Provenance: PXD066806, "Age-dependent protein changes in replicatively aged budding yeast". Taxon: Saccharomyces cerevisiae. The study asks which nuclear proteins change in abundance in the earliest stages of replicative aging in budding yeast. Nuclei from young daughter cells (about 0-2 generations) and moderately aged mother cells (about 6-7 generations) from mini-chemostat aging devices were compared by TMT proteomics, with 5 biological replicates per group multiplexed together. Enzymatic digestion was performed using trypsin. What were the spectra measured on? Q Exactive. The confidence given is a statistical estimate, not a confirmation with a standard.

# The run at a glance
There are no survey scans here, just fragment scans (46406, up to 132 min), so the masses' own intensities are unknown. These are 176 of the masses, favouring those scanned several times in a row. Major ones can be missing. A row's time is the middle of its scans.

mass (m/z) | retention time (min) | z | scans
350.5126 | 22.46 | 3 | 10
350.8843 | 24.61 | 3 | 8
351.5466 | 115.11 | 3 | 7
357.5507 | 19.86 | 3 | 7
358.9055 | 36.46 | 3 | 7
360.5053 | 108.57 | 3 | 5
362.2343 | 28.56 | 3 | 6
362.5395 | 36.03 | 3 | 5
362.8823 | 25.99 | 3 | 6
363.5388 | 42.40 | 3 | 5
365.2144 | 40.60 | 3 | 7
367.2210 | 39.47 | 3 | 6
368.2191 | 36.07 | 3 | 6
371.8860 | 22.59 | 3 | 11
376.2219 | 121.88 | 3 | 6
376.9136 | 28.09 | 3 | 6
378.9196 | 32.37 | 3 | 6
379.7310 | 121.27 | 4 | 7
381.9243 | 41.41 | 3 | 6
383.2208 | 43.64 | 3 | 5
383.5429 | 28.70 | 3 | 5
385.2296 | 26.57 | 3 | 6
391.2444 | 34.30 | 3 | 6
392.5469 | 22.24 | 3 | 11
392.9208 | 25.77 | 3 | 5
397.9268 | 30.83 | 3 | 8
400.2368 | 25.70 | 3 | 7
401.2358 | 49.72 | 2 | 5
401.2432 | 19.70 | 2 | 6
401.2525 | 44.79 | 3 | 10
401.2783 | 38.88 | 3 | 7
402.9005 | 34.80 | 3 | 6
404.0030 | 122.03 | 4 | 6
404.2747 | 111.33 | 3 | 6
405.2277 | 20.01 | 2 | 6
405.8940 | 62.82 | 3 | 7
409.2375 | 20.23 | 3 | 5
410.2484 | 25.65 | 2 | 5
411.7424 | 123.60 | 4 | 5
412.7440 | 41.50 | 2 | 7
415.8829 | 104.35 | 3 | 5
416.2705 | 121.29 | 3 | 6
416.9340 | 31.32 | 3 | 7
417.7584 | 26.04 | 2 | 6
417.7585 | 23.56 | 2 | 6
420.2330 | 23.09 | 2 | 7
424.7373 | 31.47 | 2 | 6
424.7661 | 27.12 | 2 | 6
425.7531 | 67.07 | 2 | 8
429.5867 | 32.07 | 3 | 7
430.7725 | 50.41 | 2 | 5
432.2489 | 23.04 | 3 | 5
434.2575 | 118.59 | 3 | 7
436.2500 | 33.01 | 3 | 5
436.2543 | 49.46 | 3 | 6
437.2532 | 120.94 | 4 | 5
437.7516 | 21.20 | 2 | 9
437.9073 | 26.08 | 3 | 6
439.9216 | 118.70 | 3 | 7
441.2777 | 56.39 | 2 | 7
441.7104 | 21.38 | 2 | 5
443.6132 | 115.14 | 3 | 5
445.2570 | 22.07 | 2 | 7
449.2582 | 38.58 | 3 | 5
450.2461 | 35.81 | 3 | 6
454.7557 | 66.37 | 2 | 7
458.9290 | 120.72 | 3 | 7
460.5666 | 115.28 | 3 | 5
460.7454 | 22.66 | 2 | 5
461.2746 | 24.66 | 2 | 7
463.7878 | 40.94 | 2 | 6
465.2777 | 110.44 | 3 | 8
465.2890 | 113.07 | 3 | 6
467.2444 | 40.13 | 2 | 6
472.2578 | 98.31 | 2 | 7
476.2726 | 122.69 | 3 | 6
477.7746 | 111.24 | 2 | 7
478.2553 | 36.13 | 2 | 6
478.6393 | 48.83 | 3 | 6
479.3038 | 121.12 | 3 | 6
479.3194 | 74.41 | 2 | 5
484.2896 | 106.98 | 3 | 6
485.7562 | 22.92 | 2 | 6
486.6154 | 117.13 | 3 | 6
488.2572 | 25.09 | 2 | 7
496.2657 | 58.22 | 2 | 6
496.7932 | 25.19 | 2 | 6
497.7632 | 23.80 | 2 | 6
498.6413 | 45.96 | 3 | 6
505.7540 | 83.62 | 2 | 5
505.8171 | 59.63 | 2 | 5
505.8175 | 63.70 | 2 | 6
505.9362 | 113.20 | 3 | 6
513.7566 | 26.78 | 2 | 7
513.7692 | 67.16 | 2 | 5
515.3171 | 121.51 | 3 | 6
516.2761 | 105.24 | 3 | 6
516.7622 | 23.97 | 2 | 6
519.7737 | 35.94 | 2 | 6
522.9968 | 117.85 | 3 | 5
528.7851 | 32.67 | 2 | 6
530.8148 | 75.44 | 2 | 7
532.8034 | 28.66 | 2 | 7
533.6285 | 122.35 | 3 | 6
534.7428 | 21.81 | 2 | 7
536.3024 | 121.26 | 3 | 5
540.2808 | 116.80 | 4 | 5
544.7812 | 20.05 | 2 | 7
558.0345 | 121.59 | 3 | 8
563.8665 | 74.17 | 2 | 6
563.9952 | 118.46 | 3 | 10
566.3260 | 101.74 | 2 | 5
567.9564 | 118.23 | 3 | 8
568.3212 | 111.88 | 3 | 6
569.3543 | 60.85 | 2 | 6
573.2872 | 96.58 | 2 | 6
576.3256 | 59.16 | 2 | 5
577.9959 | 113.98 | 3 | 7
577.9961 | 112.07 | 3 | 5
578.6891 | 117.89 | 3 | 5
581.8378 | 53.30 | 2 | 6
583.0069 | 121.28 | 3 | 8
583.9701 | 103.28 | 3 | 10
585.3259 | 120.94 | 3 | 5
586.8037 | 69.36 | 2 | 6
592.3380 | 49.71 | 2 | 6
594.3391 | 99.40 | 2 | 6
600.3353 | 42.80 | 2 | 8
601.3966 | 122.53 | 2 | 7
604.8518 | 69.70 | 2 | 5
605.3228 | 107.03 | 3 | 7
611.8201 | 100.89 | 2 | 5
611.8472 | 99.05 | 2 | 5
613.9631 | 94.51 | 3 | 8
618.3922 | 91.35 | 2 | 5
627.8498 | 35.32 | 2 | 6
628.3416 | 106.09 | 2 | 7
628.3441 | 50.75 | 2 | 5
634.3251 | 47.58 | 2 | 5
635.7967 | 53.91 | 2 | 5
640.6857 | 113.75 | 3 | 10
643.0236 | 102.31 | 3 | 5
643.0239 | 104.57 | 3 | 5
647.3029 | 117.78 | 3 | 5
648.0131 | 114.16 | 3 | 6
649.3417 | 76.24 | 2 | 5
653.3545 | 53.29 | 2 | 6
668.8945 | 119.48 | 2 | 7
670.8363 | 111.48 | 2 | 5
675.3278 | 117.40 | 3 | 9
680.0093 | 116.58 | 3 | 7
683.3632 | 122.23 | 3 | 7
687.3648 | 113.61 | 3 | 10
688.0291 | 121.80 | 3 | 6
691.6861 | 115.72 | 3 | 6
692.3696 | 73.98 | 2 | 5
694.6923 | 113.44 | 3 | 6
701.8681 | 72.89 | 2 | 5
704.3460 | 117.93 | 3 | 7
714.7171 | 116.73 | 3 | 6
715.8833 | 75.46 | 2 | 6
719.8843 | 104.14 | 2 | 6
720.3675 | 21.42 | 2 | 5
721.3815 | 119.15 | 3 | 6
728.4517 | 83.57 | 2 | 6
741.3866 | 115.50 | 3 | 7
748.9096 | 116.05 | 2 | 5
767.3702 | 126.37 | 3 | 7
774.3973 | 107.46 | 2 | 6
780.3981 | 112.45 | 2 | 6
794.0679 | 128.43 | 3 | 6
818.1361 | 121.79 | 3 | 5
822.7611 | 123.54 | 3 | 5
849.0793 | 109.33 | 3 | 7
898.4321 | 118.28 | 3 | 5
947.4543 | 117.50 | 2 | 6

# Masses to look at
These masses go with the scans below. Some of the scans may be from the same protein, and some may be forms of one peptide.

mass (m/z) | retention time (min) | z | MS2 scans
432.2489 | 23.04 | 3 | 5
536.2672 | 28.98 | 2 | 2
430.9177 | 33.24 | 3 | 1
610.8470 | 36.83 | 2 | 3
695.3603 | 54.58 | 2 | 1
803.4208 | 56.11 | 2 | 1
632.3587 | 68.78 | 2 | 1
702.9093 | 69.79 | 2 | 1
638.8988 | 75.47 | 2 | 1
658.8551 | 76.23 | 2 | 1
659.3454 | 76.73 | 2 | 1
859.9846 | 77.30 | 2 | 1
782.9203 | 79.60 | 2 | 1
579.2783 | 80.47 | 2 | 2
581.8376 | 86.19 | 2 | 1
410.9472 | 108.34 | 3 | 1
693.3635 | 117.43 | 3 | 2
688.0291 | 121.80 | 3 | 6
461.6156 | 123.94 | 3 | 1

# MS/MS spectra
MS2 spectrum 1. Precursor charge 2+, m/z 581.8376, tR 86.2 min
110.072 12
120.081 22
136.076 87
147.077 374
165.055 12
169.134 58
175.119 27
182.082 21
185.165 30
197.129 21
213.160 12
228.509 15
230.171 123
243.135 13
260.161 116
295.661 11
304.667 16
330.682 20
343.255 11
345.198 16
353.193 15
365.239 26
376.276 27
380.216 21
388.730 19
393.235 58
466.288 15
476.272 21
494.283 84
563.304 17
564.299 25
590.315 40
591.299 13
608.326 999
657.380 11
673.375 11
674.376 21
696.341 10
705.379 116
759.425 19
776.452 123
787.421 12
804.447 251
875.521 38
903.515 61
Possible peptides:
- (+229.16)-YTNPVVIQ - 0.99
From: Homoserine dehydrogenase (HOM6, P31116)
Matched peaks:
imm. Y	136.076
y1	147.077
internal PV-CO	169.134
internal VI-CO	185.165
internal PV	197.129
internal VI	213.160
whole tag	230.171
y2-NH3	243.135
y2	260.161
a1	365.239
b1	393.235
a2	466.288
b2-H2O	476.272
b2	494.283
b3-H2O	590.315
b3-NH3	591.299
b3	608.326
b4	705.379
a5	776.452
b5-NH3	787.421
b5	804.447
a6	875.521
b6	903.515

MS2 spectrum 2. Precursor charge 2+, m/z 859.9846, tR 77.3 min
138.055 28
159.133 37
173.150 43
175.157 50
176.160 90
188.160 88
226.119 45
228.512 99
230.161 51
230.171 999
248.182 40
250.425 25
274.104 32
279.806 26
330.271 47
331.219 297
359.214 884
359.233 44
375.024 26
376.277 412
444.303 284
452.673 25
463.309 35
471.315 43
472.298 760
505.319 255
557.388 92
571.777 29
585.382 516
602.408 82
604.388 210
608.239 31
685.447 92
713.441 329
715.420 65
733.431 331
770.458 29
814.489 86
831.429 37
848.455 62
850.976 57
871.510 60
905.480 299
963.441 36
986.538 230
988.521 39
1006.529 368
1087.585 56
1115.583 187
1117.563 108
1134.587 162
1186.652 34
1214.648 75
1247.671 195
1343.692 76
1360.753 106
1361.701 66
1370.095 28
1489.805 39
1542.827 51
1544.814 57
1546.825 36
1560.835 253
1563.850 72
Possible peptides:
- (+229.16)-EIIQTGDEVEK(+229.16) - 0.99
From: Homoserine dehydrogenase (HOM6, P31116)
Matched peaks:
whole tag	230.171
internal TGD	274.104
a1	331.219
b1	359.214
y1	376.277
a2	444.303
b2	472.298
y2	505.319
a3	557.388
b3	585.382
y3	604.388
a4	685.447
b4	713.441
y4-H2O	715.420
y4	733.431
b5	814.489
y5-NH3	831.429
y5	848.455
precursor-H2O++	850.976
b6	871.510
y6	905.480
b7	986.538
y7-H2O	988.521
y7	1006.529
a8	1087.585
b8	1115.583
y8-NH3	1117.563
y8	1134.587
a9	1186.652
b9	1214.648
y9	1247.671
b10	1343.692
y10	1360.753

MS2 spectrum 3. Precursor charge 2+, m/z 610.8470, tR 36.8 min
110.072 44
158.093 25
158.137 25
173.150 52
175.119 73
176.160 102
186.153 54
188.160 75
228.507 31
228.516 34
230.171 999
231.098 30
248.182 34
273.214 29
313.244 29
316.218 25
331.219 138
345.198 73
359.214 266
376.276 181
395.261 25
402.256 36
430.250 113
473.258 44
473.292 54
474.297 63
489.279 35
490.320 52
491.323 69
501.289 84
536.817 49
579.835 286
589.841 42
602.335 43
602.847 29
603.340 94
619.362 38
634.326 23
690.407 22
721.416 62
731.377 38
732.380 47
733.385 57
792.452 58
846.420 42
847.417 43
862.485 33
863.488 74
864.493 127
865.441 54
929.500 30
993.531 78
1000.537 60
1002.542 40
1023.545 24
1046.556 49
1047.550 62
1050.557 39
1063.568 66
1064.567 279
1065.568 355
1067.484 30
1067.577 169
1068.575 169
Possible peptides:
- (+229.16)-EAATENK(+229.16) - 0.95
From: Homoserine dehydrogenase (HOM6, P31116)
Matched peaks:
whole tag	230.171
a1	331.219
b1	359.214
y1	376.276
a2	402.256
b2	430.250
a3	473.292
y2	490.320
b3	501.289
b4	602.335
y3	619.362
b5	731.377
y6	862.485

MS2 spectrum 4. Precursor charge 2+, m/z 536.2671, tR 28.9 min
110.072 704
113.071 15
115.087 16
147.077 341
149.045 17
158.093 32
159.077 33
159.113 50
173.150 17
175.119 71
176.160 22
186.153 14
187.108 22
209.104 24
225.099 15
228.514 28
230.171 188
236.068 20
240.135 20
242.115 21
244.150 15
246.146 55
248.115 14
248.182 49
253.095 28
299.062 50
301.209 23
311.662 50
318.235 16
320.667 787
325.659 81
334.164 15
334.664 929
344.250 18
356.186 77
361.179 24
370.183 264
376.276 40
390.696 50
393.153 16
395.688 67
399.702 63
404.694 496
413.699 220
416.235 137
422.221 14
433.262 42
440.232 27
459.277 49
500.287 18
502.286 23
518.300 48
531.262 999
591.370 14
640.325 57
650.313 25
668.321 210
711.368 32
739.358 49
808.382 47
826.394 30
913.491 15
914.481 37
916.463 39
Possible peptides:
- (+229.16)-ADDHASVQ - 0.99
From: Small ribosomal subunit protein eS21A (RPS21A, P0C0V8) (or a close relative)
Matched peaks:
imm. H	110.072
y1	147.077
internal AS	159.077
internal SV-CO	159.113
internal SV	187.108
internal HA	209.104
internal DH-CO	225.099
whole tag	230.171
y2	246.146
internal DH	253.095
b1	301.209
b4-H2O++	325.659
b4++	334.664
b5-H2O++	361.179
b5++	370.183
b6-H2O++	404.694
b6++	413.699
b2	416.235
b3	531.262
a4	640.325
b4-H2O	650.313
b4	668.321
a5	711.368
b5	739.358
b6-H2O	808.382
b6	826.394

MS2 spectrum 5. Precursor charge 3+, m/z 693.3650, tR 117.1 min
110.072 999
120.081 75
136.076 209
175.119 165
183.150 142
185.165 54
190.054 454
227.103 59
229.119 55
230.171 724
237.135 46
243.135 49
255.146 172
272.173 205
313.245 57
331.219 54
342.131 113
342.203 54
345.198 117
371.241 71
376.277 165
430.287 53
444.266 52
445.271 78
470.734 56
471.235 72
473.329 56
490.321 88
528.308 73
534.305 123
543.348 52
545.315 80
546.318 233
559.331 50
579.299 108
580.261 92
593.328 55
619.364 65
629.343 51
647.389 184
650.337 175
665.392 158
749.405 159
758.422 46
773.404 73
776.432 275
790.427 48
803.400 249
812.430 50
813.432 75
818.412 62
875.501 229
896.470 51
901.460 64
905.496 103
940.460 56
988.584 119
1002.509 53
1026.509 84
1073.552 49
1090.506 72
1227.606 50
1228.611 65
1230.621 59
Possible peptides:
- (+42.01)-M(+15.99)ENDK(+229.16)GQLVELYVPR - 0.99
From: Small ribosomal subunit protein eS21A (RPS21A, P0C0V8) (or a close relative)
Matched peaks:
imm. Y	136.076
y1	175.119
b1	190.054
whole tag	230.171
y2-NH3	255.146
y2	272.173
internal LVE	342.203
y3	371.241
y4	534.305
internal K(+229.16)GQ	543.348
y5	647.389
y6-H2O	758.422
y6	776.432
y7	875.501
y8	988.584
b7-CH4SO	1026.509
b7	1090.506

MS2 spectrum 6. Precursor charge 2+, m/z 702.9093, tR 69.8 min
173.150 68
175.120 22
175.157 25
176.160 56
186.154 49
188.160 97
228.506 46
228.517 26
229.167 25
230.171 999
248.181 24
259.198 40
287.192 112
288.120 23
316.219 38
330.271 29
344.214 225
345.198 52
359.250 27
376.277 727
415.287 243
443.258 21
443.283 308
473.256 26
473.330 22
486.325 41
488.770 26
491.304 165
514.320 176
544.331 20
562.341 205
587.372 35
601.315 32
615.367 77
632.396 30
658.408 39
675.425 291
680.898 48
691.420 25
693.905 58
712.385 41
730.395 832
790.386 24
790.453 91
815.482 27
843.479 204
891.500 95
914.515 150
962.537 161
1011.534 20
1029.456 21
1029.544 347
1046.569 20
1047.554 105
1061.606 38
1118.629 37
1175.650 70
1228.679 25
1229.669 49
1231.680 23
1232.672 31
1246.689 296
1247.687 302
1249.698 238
Possible peptides:
- (+229.16)-DQQLSIDK(+229.16) - 0.98
From: Chromatin structure-remodeling complex protein RSC3 (RSC3, Q06639)
Matched peaks:
whole tag	230.171
b1	345.198
y1-NH3	359.250
y1	376.277
b2	473.256
y2	491.304
b3	601.315
y4	691.420
precursor-H2O++	693.905
b6	914.515
b7-H2O	1011.534
b7	1029.544

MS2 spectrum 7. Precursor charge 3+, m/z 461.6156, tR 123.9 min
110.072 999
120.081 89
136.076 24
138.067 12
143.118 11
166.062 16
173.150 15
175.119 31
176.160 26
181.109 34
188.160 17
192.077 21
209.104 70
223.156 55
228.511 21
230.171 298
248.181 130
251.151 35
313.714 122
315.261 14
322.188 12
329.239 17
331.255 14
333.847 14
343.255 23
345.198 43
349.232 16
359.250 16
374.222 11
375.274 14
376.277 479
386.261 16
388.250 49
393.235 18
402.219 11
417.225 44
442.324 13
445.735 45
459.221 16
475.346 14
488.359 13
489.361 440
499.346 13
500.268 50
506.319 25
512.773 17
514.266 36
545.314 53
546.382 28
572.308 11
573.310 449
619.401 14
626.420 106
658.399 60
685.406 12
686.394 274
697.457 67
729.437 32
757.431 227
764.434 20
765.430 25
Possible peptides:
- (+229.16)-DDLIAHLK(+229.16) - 0.99
From: Homoserine dehydrogenase (HOM6, P31116)
Matched peaks:
imm. H	110.072
internal AH-CO	181.109
internal AH	209.104
internal HL-CO	223.156
whole tag	230.171
internal HL	251.151
y3++	313.714
internal IAH	322.188
b1	345.198
y4++	349.232
y1-NH3	359.250
y1	376.277
y2	489.361
a3	545.314
b3	573.310
y3	626.420
a4	658.399
b4	686.394
y4	697.457
a5	729.437
b5	757.431

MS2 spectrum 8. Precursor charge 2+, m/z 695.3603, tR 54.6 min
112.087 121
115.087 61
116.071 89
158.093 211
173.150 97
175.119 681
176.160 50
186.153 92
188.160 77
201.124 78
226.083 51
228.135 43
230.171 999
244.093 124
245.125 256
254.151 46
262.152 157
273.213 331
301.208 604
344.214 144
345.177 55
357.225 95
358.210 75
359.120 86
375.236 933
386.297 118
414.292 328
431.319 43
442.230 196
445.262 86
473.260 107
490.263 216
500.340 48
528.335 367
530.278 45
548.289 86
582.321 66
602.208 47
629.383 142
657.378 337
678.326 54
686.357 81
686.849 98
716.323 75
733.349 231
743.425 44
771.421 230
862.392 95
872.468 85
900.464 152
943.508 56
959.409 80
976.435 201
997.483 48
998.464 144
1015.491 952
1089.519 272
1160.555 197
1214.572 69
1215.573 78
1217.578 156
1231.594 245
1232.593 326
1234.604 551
Possible peptides:
- (+229.16)-ALNENEDISR - 0.99
From: Vacuolar protein-sorting-associated protein 46 (DID2, P69771)
Matched peaks:
imm. R-NH3	112.087
y1-NH3	158.093
y1	175.119
internal IS	201.124
internal NE-H2O	226.083
internal LN	228.135
whole tag	230.171
internal NE	244.093
y2-NH3	245.125
y2	262.152
a1	273.213
b1	301.208
y3-H2O	357.225
y3-NH3	358.210
internal NED	359.120
y3	375.236
a2	386.297
b2	414.292
y4	490.263
a3	500.340
b3	528.335
a4	629.383
b4	657.378
precursor-H2O++	686.357
precursor-NH3++	686.849
y6-NH3	716.323
y6	733.349
a5	743.425
b5	771.421
y7	862.392
a6	872.468
b6	900.464
y8-NH3	959.409
y8	976.435
b7-H2O	997.483
b7-NH3	998.464
b7	1015.491
y9	1089.519

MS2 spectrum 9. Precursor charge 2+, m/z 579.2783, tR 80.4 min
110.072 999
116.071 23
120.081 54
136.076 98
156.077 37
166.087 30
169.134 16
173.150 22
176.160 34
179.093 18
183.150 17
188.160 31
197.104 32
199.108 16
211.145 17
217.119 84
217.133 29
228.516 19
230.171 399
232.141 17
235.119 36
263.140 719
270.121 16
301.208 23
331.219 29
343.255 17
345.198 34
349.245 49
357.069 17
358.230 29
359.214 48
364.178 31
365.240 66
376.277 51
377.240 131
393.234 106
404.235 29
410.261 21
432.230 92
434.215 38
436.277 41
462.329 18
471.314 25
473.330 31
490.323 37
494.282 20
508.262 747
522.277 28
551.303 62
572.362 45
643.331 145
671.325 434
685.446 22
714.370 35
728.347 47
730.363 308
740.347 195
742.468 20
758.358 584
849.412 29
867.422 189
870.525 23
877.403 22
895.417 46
Possible peptides:
- (+229.16)-YDYSHPF - 0.98
From: Homoserine dehydrogenase (HOM6, P31116)
Matched peaks:
imm. H	110.072
imm. F	120.081
imm. Y	136.076
y1	166.087
whole tag	230.171
internal HP	235.119
y2	263.140
a1	365.240
b1	393.234
b2	508.262
a3	643.331
b3	671.325
a4	730.363
b4-H2O	740.347
b4	758.358
a5	867.422
b5-H2O	877.403
b5	895.417

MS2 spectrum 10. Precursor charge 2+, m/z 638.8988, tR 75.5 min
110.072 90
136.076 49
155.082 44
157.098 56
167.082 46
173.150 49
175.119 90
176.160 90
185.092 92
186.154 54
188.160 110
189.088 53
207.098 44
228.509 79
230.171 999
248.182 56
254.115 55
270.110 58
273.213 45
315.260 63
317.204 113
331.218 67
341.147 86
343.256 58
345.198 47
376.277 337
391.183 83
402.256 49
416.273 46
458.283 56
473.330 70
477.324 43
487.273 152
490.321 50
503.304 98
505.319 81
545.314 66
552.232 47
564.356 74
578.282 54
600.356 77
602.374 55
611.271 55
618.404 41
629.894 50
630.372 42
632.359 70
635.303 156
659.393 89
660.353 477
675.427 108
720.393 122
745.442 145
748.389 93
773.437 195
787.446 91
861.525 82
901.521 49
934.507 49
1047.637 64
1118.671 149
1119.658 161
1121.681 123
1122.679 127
Possible peptides:
- (+229.16)-SVSVGIEK(+229.16) - 0.99
From: Homoserine dehydrogenase (HOM6, P31116)
Matched peaks:
whole tag	230.171
b1	317.204
y1	376.277
b2	416.273
b3	503.304
y2	505.319
b4	602.374
y3	618.404
precursor-H2O++	629.894
b5	659.393
y4	675.427
y6	861.525
b7	901.521

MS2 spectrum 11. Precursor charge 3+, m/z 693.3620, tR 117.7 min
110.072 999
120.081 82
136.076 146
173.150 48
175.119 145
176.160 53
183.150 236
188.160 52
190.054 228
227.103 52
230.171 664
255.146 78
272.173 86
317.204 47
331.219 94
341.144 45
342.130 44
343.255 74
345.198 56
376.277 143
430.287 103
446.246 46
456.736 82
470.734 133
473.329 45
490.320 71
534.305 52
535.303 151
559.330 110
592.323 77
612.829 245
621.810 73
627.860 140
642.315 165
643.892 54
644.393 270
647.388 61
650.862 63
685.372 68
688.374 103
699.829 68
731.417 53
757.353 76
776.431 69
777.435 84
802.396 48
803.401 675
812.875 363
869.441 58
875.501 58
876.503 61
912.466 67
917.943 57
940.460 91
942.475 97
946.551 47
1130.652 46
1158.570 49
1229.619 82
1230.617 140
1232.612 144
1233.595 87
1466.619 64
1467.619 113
Same precursor as scan 5. The peaks in common include scan 5's b1, y1, y2, y4, y5, y6 and y7.
Possible peptides:
- (+42.01)-M(+15.99)ENDK(+229.16)GQLVELYVPR - 0.90
From: Small ribosomal subunit protein eS21A (RPS21A, P0C0V8) (or a close relative)
Matched peaks:
imm. Y	136.076
y1	175.119
b1	190.054
whole tag	230.171
y2-NH3	255.146
y2	272.173
y4	534.305
y5	647.388
y6	776.431
y7	875.501
y7 isotope	876.503

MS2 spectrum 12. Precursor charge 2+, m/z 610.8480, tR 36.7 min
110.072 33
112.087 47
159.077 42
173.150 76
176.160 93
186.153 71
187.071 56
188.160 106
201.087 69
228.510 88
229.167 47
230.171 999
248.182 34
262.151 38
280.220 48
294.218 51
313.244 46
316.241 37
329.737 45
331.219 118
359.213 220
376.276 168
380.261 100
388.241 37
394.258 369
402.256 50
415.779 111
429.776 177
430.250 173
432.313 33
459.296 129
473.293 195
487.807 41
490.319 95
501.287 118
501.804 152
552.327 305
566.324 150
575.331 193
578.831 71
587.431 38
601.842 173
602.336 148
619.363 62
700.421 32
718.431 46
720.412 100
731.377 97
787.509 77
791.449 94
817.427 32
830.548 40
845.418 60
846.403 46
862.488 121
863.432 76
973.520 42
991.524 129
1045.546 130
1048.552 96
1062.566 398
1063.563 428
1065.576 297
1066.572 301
Same precursor as scan 3 and at about the same time. The peaks in common include scan 3's b2, b3, b4, b5, y1, y2, y3 and y6.
Possible peptides:
- (+229.16)-EAATENK(+229.16) - 0.99
From: Homoserine dehydrogenase (HOM6, P31116)
Matched peaks:
whole tag	230.171
a1	331.219
b1	359.213
y1	376.276
a2	402.256
b2	430.250
a3	473.293
y2	490.319
b3	501.287
precursor-H2O++	601.842
b4	602.336
y3	619.363
y4	720.412
b5	731.377
y5	791.449
a6	817.427
b6	845.418
y6	862.488

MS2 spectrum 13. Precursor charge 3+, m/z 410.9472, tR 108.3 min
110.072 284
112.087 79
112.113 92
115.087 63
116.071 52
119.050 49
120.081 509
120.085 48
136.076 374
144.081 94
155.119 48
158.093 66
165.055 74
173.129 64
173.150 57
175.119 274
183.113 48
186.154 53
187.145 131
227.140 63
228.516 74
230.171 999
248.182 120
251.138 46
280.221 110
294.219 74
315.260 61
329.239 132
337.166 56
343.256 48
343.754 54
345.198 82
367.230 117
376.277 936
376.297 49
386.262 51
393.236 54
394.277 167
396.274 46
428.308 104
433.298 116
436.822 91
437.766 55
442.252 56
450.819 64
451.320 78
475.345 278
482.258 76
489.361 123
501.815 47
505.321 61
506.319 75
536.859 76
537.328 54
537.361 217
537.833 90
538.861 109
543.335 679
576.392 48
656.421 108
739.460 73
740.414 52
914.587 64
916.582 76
Possible peptides:
- (+229.16)-K(+229.16)VTIVGR - 0.90
From: Homoserine dehydrogenase (HOM6, P31116)
Matched peaks:
imm. R-NH3	112.087
y1-NH3	158.093
y1	175.119
whole tag	230.171
b1++	294.219
b2++	343.754
b3++	394.277
b4++	450.819

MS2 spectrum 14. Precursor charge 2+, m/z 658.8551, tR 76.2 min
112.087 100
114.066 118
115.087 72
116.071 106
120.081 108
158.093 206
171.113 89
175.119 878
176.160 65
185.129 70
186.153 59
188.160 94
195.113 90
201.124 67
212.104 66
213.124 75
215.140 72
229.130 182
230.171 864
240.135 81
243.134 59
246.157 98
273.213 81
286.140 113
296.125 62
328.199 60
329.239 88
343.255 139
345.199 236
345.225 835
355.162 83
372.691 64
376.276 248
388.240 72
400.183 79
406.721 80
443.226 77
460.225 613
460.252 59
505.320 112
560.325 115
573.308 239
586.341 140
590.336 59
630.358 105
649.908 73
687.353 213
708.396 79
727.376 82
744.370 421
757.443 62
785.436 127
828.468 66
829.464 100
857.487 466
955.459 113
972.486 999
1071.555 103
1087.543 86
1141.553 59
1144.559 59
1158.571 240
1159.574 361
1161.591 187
Possible peptides:
- (+229.16)-DDLNGLDVAR - 0.99
From: Homoserine dehydrogenase (HOM6, P31116)
Matched peaks:
imm. R-NH3	112.087
y1-NH3	158.093
internal GL	171.113
y1	175.119
y2-NH3	229.130
whole tag	230.171
y2	246.157
internal GLD	286.140
y3-NH3	328.199
b1	345.199
y3	345.225
internal DLNG	400.183
y4-NH3	443.226
b2	460.225
y4	460.252
b3	573.308
y6	630.358
b4	687.353
y7-NH3	727.376
b5	744.370
y8	857.487
b7-NH3	955.459
b7	972.486
b8	1071.555

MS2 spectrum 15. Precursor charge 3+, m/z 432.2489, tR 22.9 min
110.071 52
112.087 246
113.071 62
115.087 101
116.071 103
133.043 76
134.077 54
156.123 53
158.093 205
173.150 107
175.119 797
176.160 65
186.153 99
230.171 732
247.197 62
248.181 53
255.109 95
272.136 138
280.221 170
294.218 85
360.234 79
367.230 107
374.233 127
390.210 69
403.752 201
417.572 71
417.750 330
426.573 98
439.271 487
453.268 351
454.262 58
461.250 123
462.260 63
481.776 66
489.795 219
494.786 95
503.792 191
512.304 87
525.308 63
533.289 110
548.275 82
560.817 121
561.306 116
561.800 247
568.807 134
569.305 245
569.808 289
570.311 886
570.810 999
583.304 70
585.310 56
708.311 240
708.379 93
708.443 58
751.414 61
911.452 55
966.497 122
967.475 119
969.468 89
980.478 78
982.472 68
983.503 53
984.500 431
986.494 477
Possible peptides:
- (+229.16)-K(+229.16)C(+57.02)SATNR - 0.99
From: Small ribosomal subunit protein eS21A (RPS21A, P0C0V8) (or a close relative)
Matched peaks:
imm. R-NH3	112.087
imm. C(cam)	133.043
y1-NH3	158.093
y1	175.119
whole tag	230.171
y2-NH3	272.136
b1++	294.218
b2++	374.233
y3	390.210
b3++	417.750
precursor-NH3+++	426.573
b4++	453.268
y4	461.250
b5-H2O++	494.786
b5++	503.792
y5	548.275
b6++	560.817
y6	708.311

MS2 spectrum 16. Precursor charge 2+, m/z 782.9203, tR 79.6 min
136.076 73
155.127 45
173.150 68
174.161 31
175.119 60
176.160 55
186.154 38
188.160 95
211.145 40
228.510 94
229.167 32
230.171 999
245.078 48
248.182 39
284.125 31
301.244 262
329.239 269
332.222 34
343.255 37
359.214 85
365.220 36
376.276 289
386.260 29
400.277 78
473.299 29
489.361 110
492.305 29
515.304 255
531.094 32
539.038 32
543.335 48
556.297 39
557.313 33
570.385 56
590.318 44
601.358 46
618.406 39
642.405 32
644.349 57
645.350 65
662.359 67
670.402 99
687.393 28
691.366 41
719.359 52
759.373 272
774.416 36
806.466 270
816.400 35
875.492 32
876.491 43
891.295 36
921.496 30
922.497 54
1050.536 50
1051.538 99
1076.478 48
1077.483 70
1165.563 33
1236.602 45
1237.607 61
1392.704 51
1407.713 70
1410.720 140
Possible peptides:
- (+229.16)-VADEN(+0.98)GMELK(+229.16) - 0.99
From: Vacuolar protein-sorting-associated protein 46 (DID2, P69771)
Matched peaks:
whole tag	230.171
a1	301.244
b1	329.239
y1	376.276
b2	400.277
y2	489.361
b3	515.304
y3	618.406
b4	644.349
b5	759.373
y5	806.466
b6	816.400
y6	921.496
y7	1050.536
b8	1076.478
y8	1165.563
y9	1236.602
y9 isotope	1237.607

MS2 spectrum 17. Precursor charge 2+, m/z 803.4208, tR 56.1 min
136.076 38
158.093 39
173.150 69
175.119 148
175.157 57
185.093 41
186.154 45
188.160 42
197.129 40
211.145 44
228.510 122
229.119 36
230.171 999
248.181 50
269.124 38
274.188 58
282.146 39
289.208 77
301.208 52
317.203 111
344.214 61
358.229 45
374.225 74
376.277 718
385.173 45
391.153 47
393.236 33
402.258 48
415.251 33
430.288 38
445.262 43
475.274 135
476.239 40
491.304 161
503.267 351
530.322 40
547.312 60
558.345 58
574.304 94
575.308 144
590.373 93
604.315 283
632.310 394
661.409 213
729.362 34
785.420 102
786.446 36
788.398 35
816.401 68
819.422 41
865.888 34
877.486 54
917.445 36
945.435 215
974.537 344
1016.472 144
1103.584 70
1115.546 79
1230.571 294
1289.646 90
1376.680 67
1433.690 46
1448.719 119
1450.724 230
Possible peptides:
- (+229.16)-SGEEPSEAVDK(+229.16) - 0.99
From: Mitochondrial escape protein 2 (YME2, P32843)
Matched peaks:
internal PS	185.093
whole tag	230.171
a1	289.208
b1	317.203
b2	374.225
y1	376.277
internal PSEA	385.173
a3	475.274
y2	491.304
b3	503.267
y3	590.373
a4	604.315
b4	632.310
y4	661.409
b5	729.362
a6	788.398
b6	816.401
y6	877.486
a7	917.445
b7	945.435
y7	974.537
b8	1016.472
y8	1103.584
b9	1115.546
b10	1230.571
y10	1289.646

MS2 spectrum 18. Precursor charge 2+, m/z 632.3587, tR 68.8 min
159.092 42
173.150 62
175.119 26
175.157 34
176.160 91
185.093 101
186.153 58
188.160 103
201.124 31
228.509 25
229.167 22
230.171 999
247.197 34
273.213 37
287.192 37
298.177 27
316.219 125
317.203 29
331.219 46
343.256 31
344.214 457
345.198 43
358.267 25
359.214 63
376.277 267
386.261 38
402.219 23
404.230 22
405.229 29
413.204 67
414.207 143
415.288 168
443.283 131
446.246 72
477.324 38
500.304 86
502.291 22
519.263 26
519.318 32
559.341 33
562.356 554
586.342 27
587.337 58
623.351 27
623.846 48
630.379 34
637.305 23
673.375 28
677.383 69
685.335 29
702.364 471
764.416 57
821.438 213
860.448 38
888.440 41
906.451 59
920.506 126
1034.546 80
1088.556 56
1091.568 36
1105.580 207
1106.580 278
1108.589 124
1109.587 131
Possible peptides:
- (+229.16)-NVGSDWK(+229.16) - 0.99
From: Homoserine dehydrogenase (HOM6, P31116)
Matched peaks:
imm. W	159.092
whole tag	230.171
a1	316.219
b1	344.214
y1-H2O	358.267
y1	376.277
y5-H2O++	402.219
a2	415.288
b2	443.283
b3	500.304
a4	559.341
y2	562.356
b4	587.337
precursor-H2O++	623.351
precursor-NH3++	623.846
y3	677.383
b5-NH3	685.335
b5	702.364
y4	764.416
y5	821.438
a6	860.448
b6	888.440
y6	920.506

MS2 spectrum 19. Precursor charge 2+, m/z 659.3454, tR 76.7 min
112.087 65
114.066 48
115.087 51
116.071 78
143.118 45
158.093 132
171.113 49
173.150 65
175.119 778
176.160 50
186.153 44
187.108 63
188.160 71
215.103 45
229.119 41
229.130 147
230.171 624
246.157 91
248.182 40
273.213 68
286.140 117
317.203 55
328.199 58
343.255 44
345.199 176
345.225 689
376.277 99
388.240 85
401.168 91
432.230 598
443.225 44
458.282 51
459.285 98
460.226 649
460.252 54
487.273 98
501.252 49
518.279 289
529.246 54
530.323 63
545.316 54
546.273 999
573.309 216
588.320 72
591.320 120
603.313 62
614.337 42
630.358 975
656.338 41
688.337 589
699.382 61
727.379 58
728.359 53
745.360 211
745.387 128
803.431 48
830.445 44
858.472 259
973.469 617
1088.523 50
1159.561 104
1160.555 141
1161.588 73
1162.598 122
Compared with scan 14, the neutral mass is about 0.98 Da heavier. Shared peaks include that scan's b1, b2, b3, y1, y2, y3, y4 and y6. Shifted by that mass: that scan's b4 to 688.337, b5 to 745.360, b7 to 973.469, y8 to 858.472.
Possible peptides:
- (+229.16)-DDLN(+0.98)GLDVAR - 0.99
From: Homoserine dehydrogenase (HOM6, P31116)
Matched peaks:
imm. R-NH3	112.087
internal GL-CO	143.118
y1-NH3	158.093
internal GL	171.113
y1	175.119
internal DV-CO	187.108
internal DV	215.103
internal DL	229.119
y2-NH3	229.130
whole tag	230.171
y2	246.157
internal LN(+0.98)G	286.140
a1	317.203
y3-NH3	328.199
b1	345.199
y3	345.225
internal DLN(+0.98)G	401.168
a2	432.230
y4-NH3	443.225
b2	460.226
y4	460.252
a3	545.316
b3	573.309
y6	630.358
b4	688.337
y7-H2O	727.379
y7-NH3	728.359
b5	745.360
y7	745.387
y8	858.472
b7	973.469

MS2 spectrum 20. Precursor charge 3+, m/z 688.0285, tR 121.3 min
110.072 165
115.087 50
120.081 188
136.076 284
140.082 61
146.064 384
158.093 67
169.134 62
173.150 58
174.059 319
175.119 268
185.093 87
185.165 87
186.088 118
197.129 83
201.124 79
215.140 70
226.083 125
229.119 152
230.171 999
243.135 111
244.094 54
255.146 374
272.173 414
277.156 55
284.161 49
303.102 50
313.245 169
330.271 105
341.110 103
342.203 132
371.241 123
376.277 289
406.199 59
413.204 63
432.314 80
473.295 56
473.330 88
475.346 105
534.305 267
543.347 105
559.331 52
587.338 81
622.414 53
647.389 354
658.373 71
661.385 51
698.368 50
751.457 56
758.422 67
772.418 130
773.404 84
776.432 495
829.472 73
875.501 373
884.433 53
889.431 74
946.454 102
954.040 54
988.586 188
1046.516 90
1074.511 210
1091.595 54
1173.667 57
Relative to scan 11, this peptide measures about 16.00 Da lighter. Shared peaks include that scan's y1, y2, y4, y5, y6 and y7. Shifted by that mass: that scan's b1 to 174.059.
Possible peptides:
- (+42.01)-MENDK(+229.16)GQLVELYVPR - 0.99
From: Small ribosomal subunit protein eS21A (RPS21A, P0C0V8) (or a close relative)
Matched peaks:
imm. Y	136.076
a1	146.064
y1-NH3	158.093
internal VP-CO	169.134
b1	174.059
y1	175.119
internal GQ	186.088
internal VP	197.129
internal VE-CO	201.124
internal EL-CO	215.140
internal EN-H2O	226.083
internal VE	229.119
whole tag	230.171
internal EL	243.135
internal EN	244.094
y2-NH3	255.146
y2	272.173
internal LY	277.156
b2	303.102
internal LVE	342.203
y3	371.241
internal ELY	406.199
internal DK(+229.16)	473.295
y4	534.305
internal K(+229.16)GQ	543.347
y10++	587.338
y5	647.389
internal DK(+229.16)GQ	658.373
y6-H2O	758.422
y6	776.432
y7	875.501
b5	889.431
b6	946.454
y8	988.586
a7	1046.516
b7	1074.511
y10	1173.667

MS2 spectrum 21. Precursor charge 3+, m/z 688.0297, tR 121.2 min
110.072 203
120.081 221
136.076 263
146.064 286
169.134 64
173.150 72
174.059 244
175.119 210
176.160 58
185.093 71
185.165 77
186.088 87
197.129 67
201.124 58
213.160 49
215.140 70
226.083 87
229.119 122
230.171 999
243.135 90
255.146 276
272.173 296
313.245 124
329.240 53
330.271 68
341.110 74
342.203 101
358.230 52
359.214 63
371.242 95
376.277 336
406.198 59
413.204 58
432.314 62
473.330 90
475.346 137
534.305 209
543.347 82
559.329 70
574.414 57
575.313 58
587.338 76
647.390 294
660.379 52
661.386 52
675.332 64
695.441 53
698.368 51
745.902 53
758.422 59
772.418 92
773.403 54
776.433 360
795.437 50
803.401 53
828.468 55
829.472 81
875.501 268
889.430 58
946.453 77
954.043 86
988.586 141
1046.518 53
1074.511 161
The same precursor as scan 20 and at about the same time. Recurring here: that scan's y2, y3, y4, y5, y6, y7, y8 and y10++.
Possible peptides:
- (+42.01)-MENDK(+229.16)GQLVELYVPR - 0.99
From: Small ribosomal subunit protein eS21A (RPS21A, P0C0V8) (or a close relative)
Matched peaks:
imm. Y	136.076
a1	146.064
internal VP-CO	169.134
b1	174.059
y1	175.119
internal LV-CO	185.165
internal GQ	186.088
internal VP	197.129
internal VE-CO	201.124
internal LV	213.160
internal EL-CO	215.140
internal VE	229.119
whole tag	230.171
internal EL	243.135
y2-NH3	255.146
y2	272.173
internal LVE	342.203
y3	371.242
internal ELY	406.198
y4	534.305
internal K(+229.16)GQ	543.347
y10++	587.338
y5	647.390
y6-H2O	758.422
y6	776.433
y7	875.501
b5	889.430
b6	946.453
y8	988.586
a7	1046.518
b7	1074.511

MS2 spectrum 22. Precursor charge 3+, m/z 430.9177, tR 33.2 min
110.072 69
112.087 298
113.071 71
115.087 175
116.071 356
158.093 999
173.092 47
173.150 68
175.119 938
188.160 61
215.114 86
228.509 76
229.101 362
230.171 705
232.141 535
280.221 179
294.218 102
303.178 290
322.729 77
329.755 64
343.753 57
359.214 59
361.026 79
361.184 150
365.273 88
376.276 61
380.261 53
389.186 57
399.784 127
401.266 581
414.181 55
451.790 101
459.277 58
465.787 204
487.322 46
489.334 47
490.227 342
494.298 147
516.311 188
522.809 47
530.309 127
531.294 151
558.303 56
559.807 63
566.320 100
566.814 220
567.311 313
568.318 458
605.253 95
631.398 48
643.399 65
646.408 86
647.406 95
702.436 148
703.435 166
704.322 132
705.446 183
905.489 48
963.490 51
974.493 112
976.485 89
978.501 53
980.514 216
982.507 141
Possible peptides:
- (+229.16)-K(+229.16)VDEEGR - 0.99
From: Small ribosomal subunit protein eS21A (RPS21A, P0C0V8) (or a close relative)
Matched peaks:
imm. R-NH3	112.087
y1-NH3	158.093
y1	175.119
y2-NH3	215.114
whole tag	230.171
y2	232.141
b1++	294.218
b2++	343.753
y3	361.184
b3++	401.266
b4++	465.787
y4	490.227
b5++	530.309
y5	605.253
y6	704.322

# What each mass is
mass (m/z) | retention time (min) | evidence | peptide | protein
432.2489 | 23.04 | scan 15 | (+229.16)-K(+229.16)C(+57.02)SATNR | RPS21A (or a close relative)
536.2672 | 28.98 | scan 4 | (+229.16)-ADDHASVQ | RPS21A (or a close relative)
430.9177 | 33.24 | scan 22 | (+229.16)-K(+229.16)VDEEGR | RPS21A (or a close relative)
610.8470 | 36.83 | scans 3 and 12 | (+229.16)-EAATENK(+229.16) | HOM6
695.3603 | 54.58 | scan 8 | (+229.16)-ALNENEDISR | DID2
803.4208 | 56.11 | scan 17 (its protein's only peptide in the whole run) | (+229.16)-SGEEPSEAVDK(+229.16) | YME2 (rests on one peptide)
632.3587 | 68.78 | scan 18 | (+229.16)-NVGSDWK(+229.16) | HOM6
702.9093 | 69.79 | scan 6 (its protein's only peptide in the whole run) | (+229.16)-DQQLSIDK(+229.16) | RSC3 (rests on one peptide)
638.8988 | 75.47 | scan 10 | (+229.16)-SVSVGIEK(+229.16) | HOM6
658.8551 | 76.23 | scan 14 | (+229.16)-DDLNGLDVAR | HOM6
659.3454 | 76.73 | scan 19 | (+229.16)-DDLN(+0.98)GLDVAR | HOM6
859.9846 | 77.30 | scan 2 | (+229.16)-EIIQTGDEVEK(+229.16) | HOM6
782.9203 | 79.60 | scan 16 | (+229.16)-VADEN(+0.98)GMELK(+229.16) | DID2
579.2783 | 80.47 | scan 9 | (+229.16)-YDYSHPF | HOM6
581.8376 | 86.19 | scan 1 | (+229.16)-YTNPVVIQ | HOM6
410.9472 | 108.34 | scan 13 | (+229.16)-K(+229.16)VTIVGR | HOM6
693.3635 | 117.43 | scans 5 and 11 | (+42.01)-M(+15.99)ENDK(+229.16)GQLVELYVPR | RPS21A (or a close relative)
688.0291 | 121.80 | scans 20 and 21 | (+42.01)-MENDK(+229.16)GQLVELYVPR | RPS21A (or a close relative)
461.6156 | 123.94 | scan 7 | (+229.16)-DDLIAHLK(+229.16) | HOM6

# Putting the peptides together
- Scans 1, 2, 3, 7, 9, 10, 12, 13, 14, 18 and 19: 9 peptides of Homoserine dehydrogenase (HOM6, P31116). These scans cover residues 54-60, 74-81, 158-168, 213-229, 277-283, 297-311 and 328-335 of its 359 residues.
- Scans 4, 5, 11, 15, 20, 21 and 22: 4 peptides of Small ribosomal subunit protein eS21A (RPS21A, P0C0V8). These scans cover residues 1-22, 26-33 and 38-44 of its 87 residues. Each could also come from a close relative.
- Scans 8 and 16: 2 peptides of Vacuolar protein-sorting-associated protein 46 (DID2, P69771). These scans cover residues 44-53 and 160-169 of its 204 residues.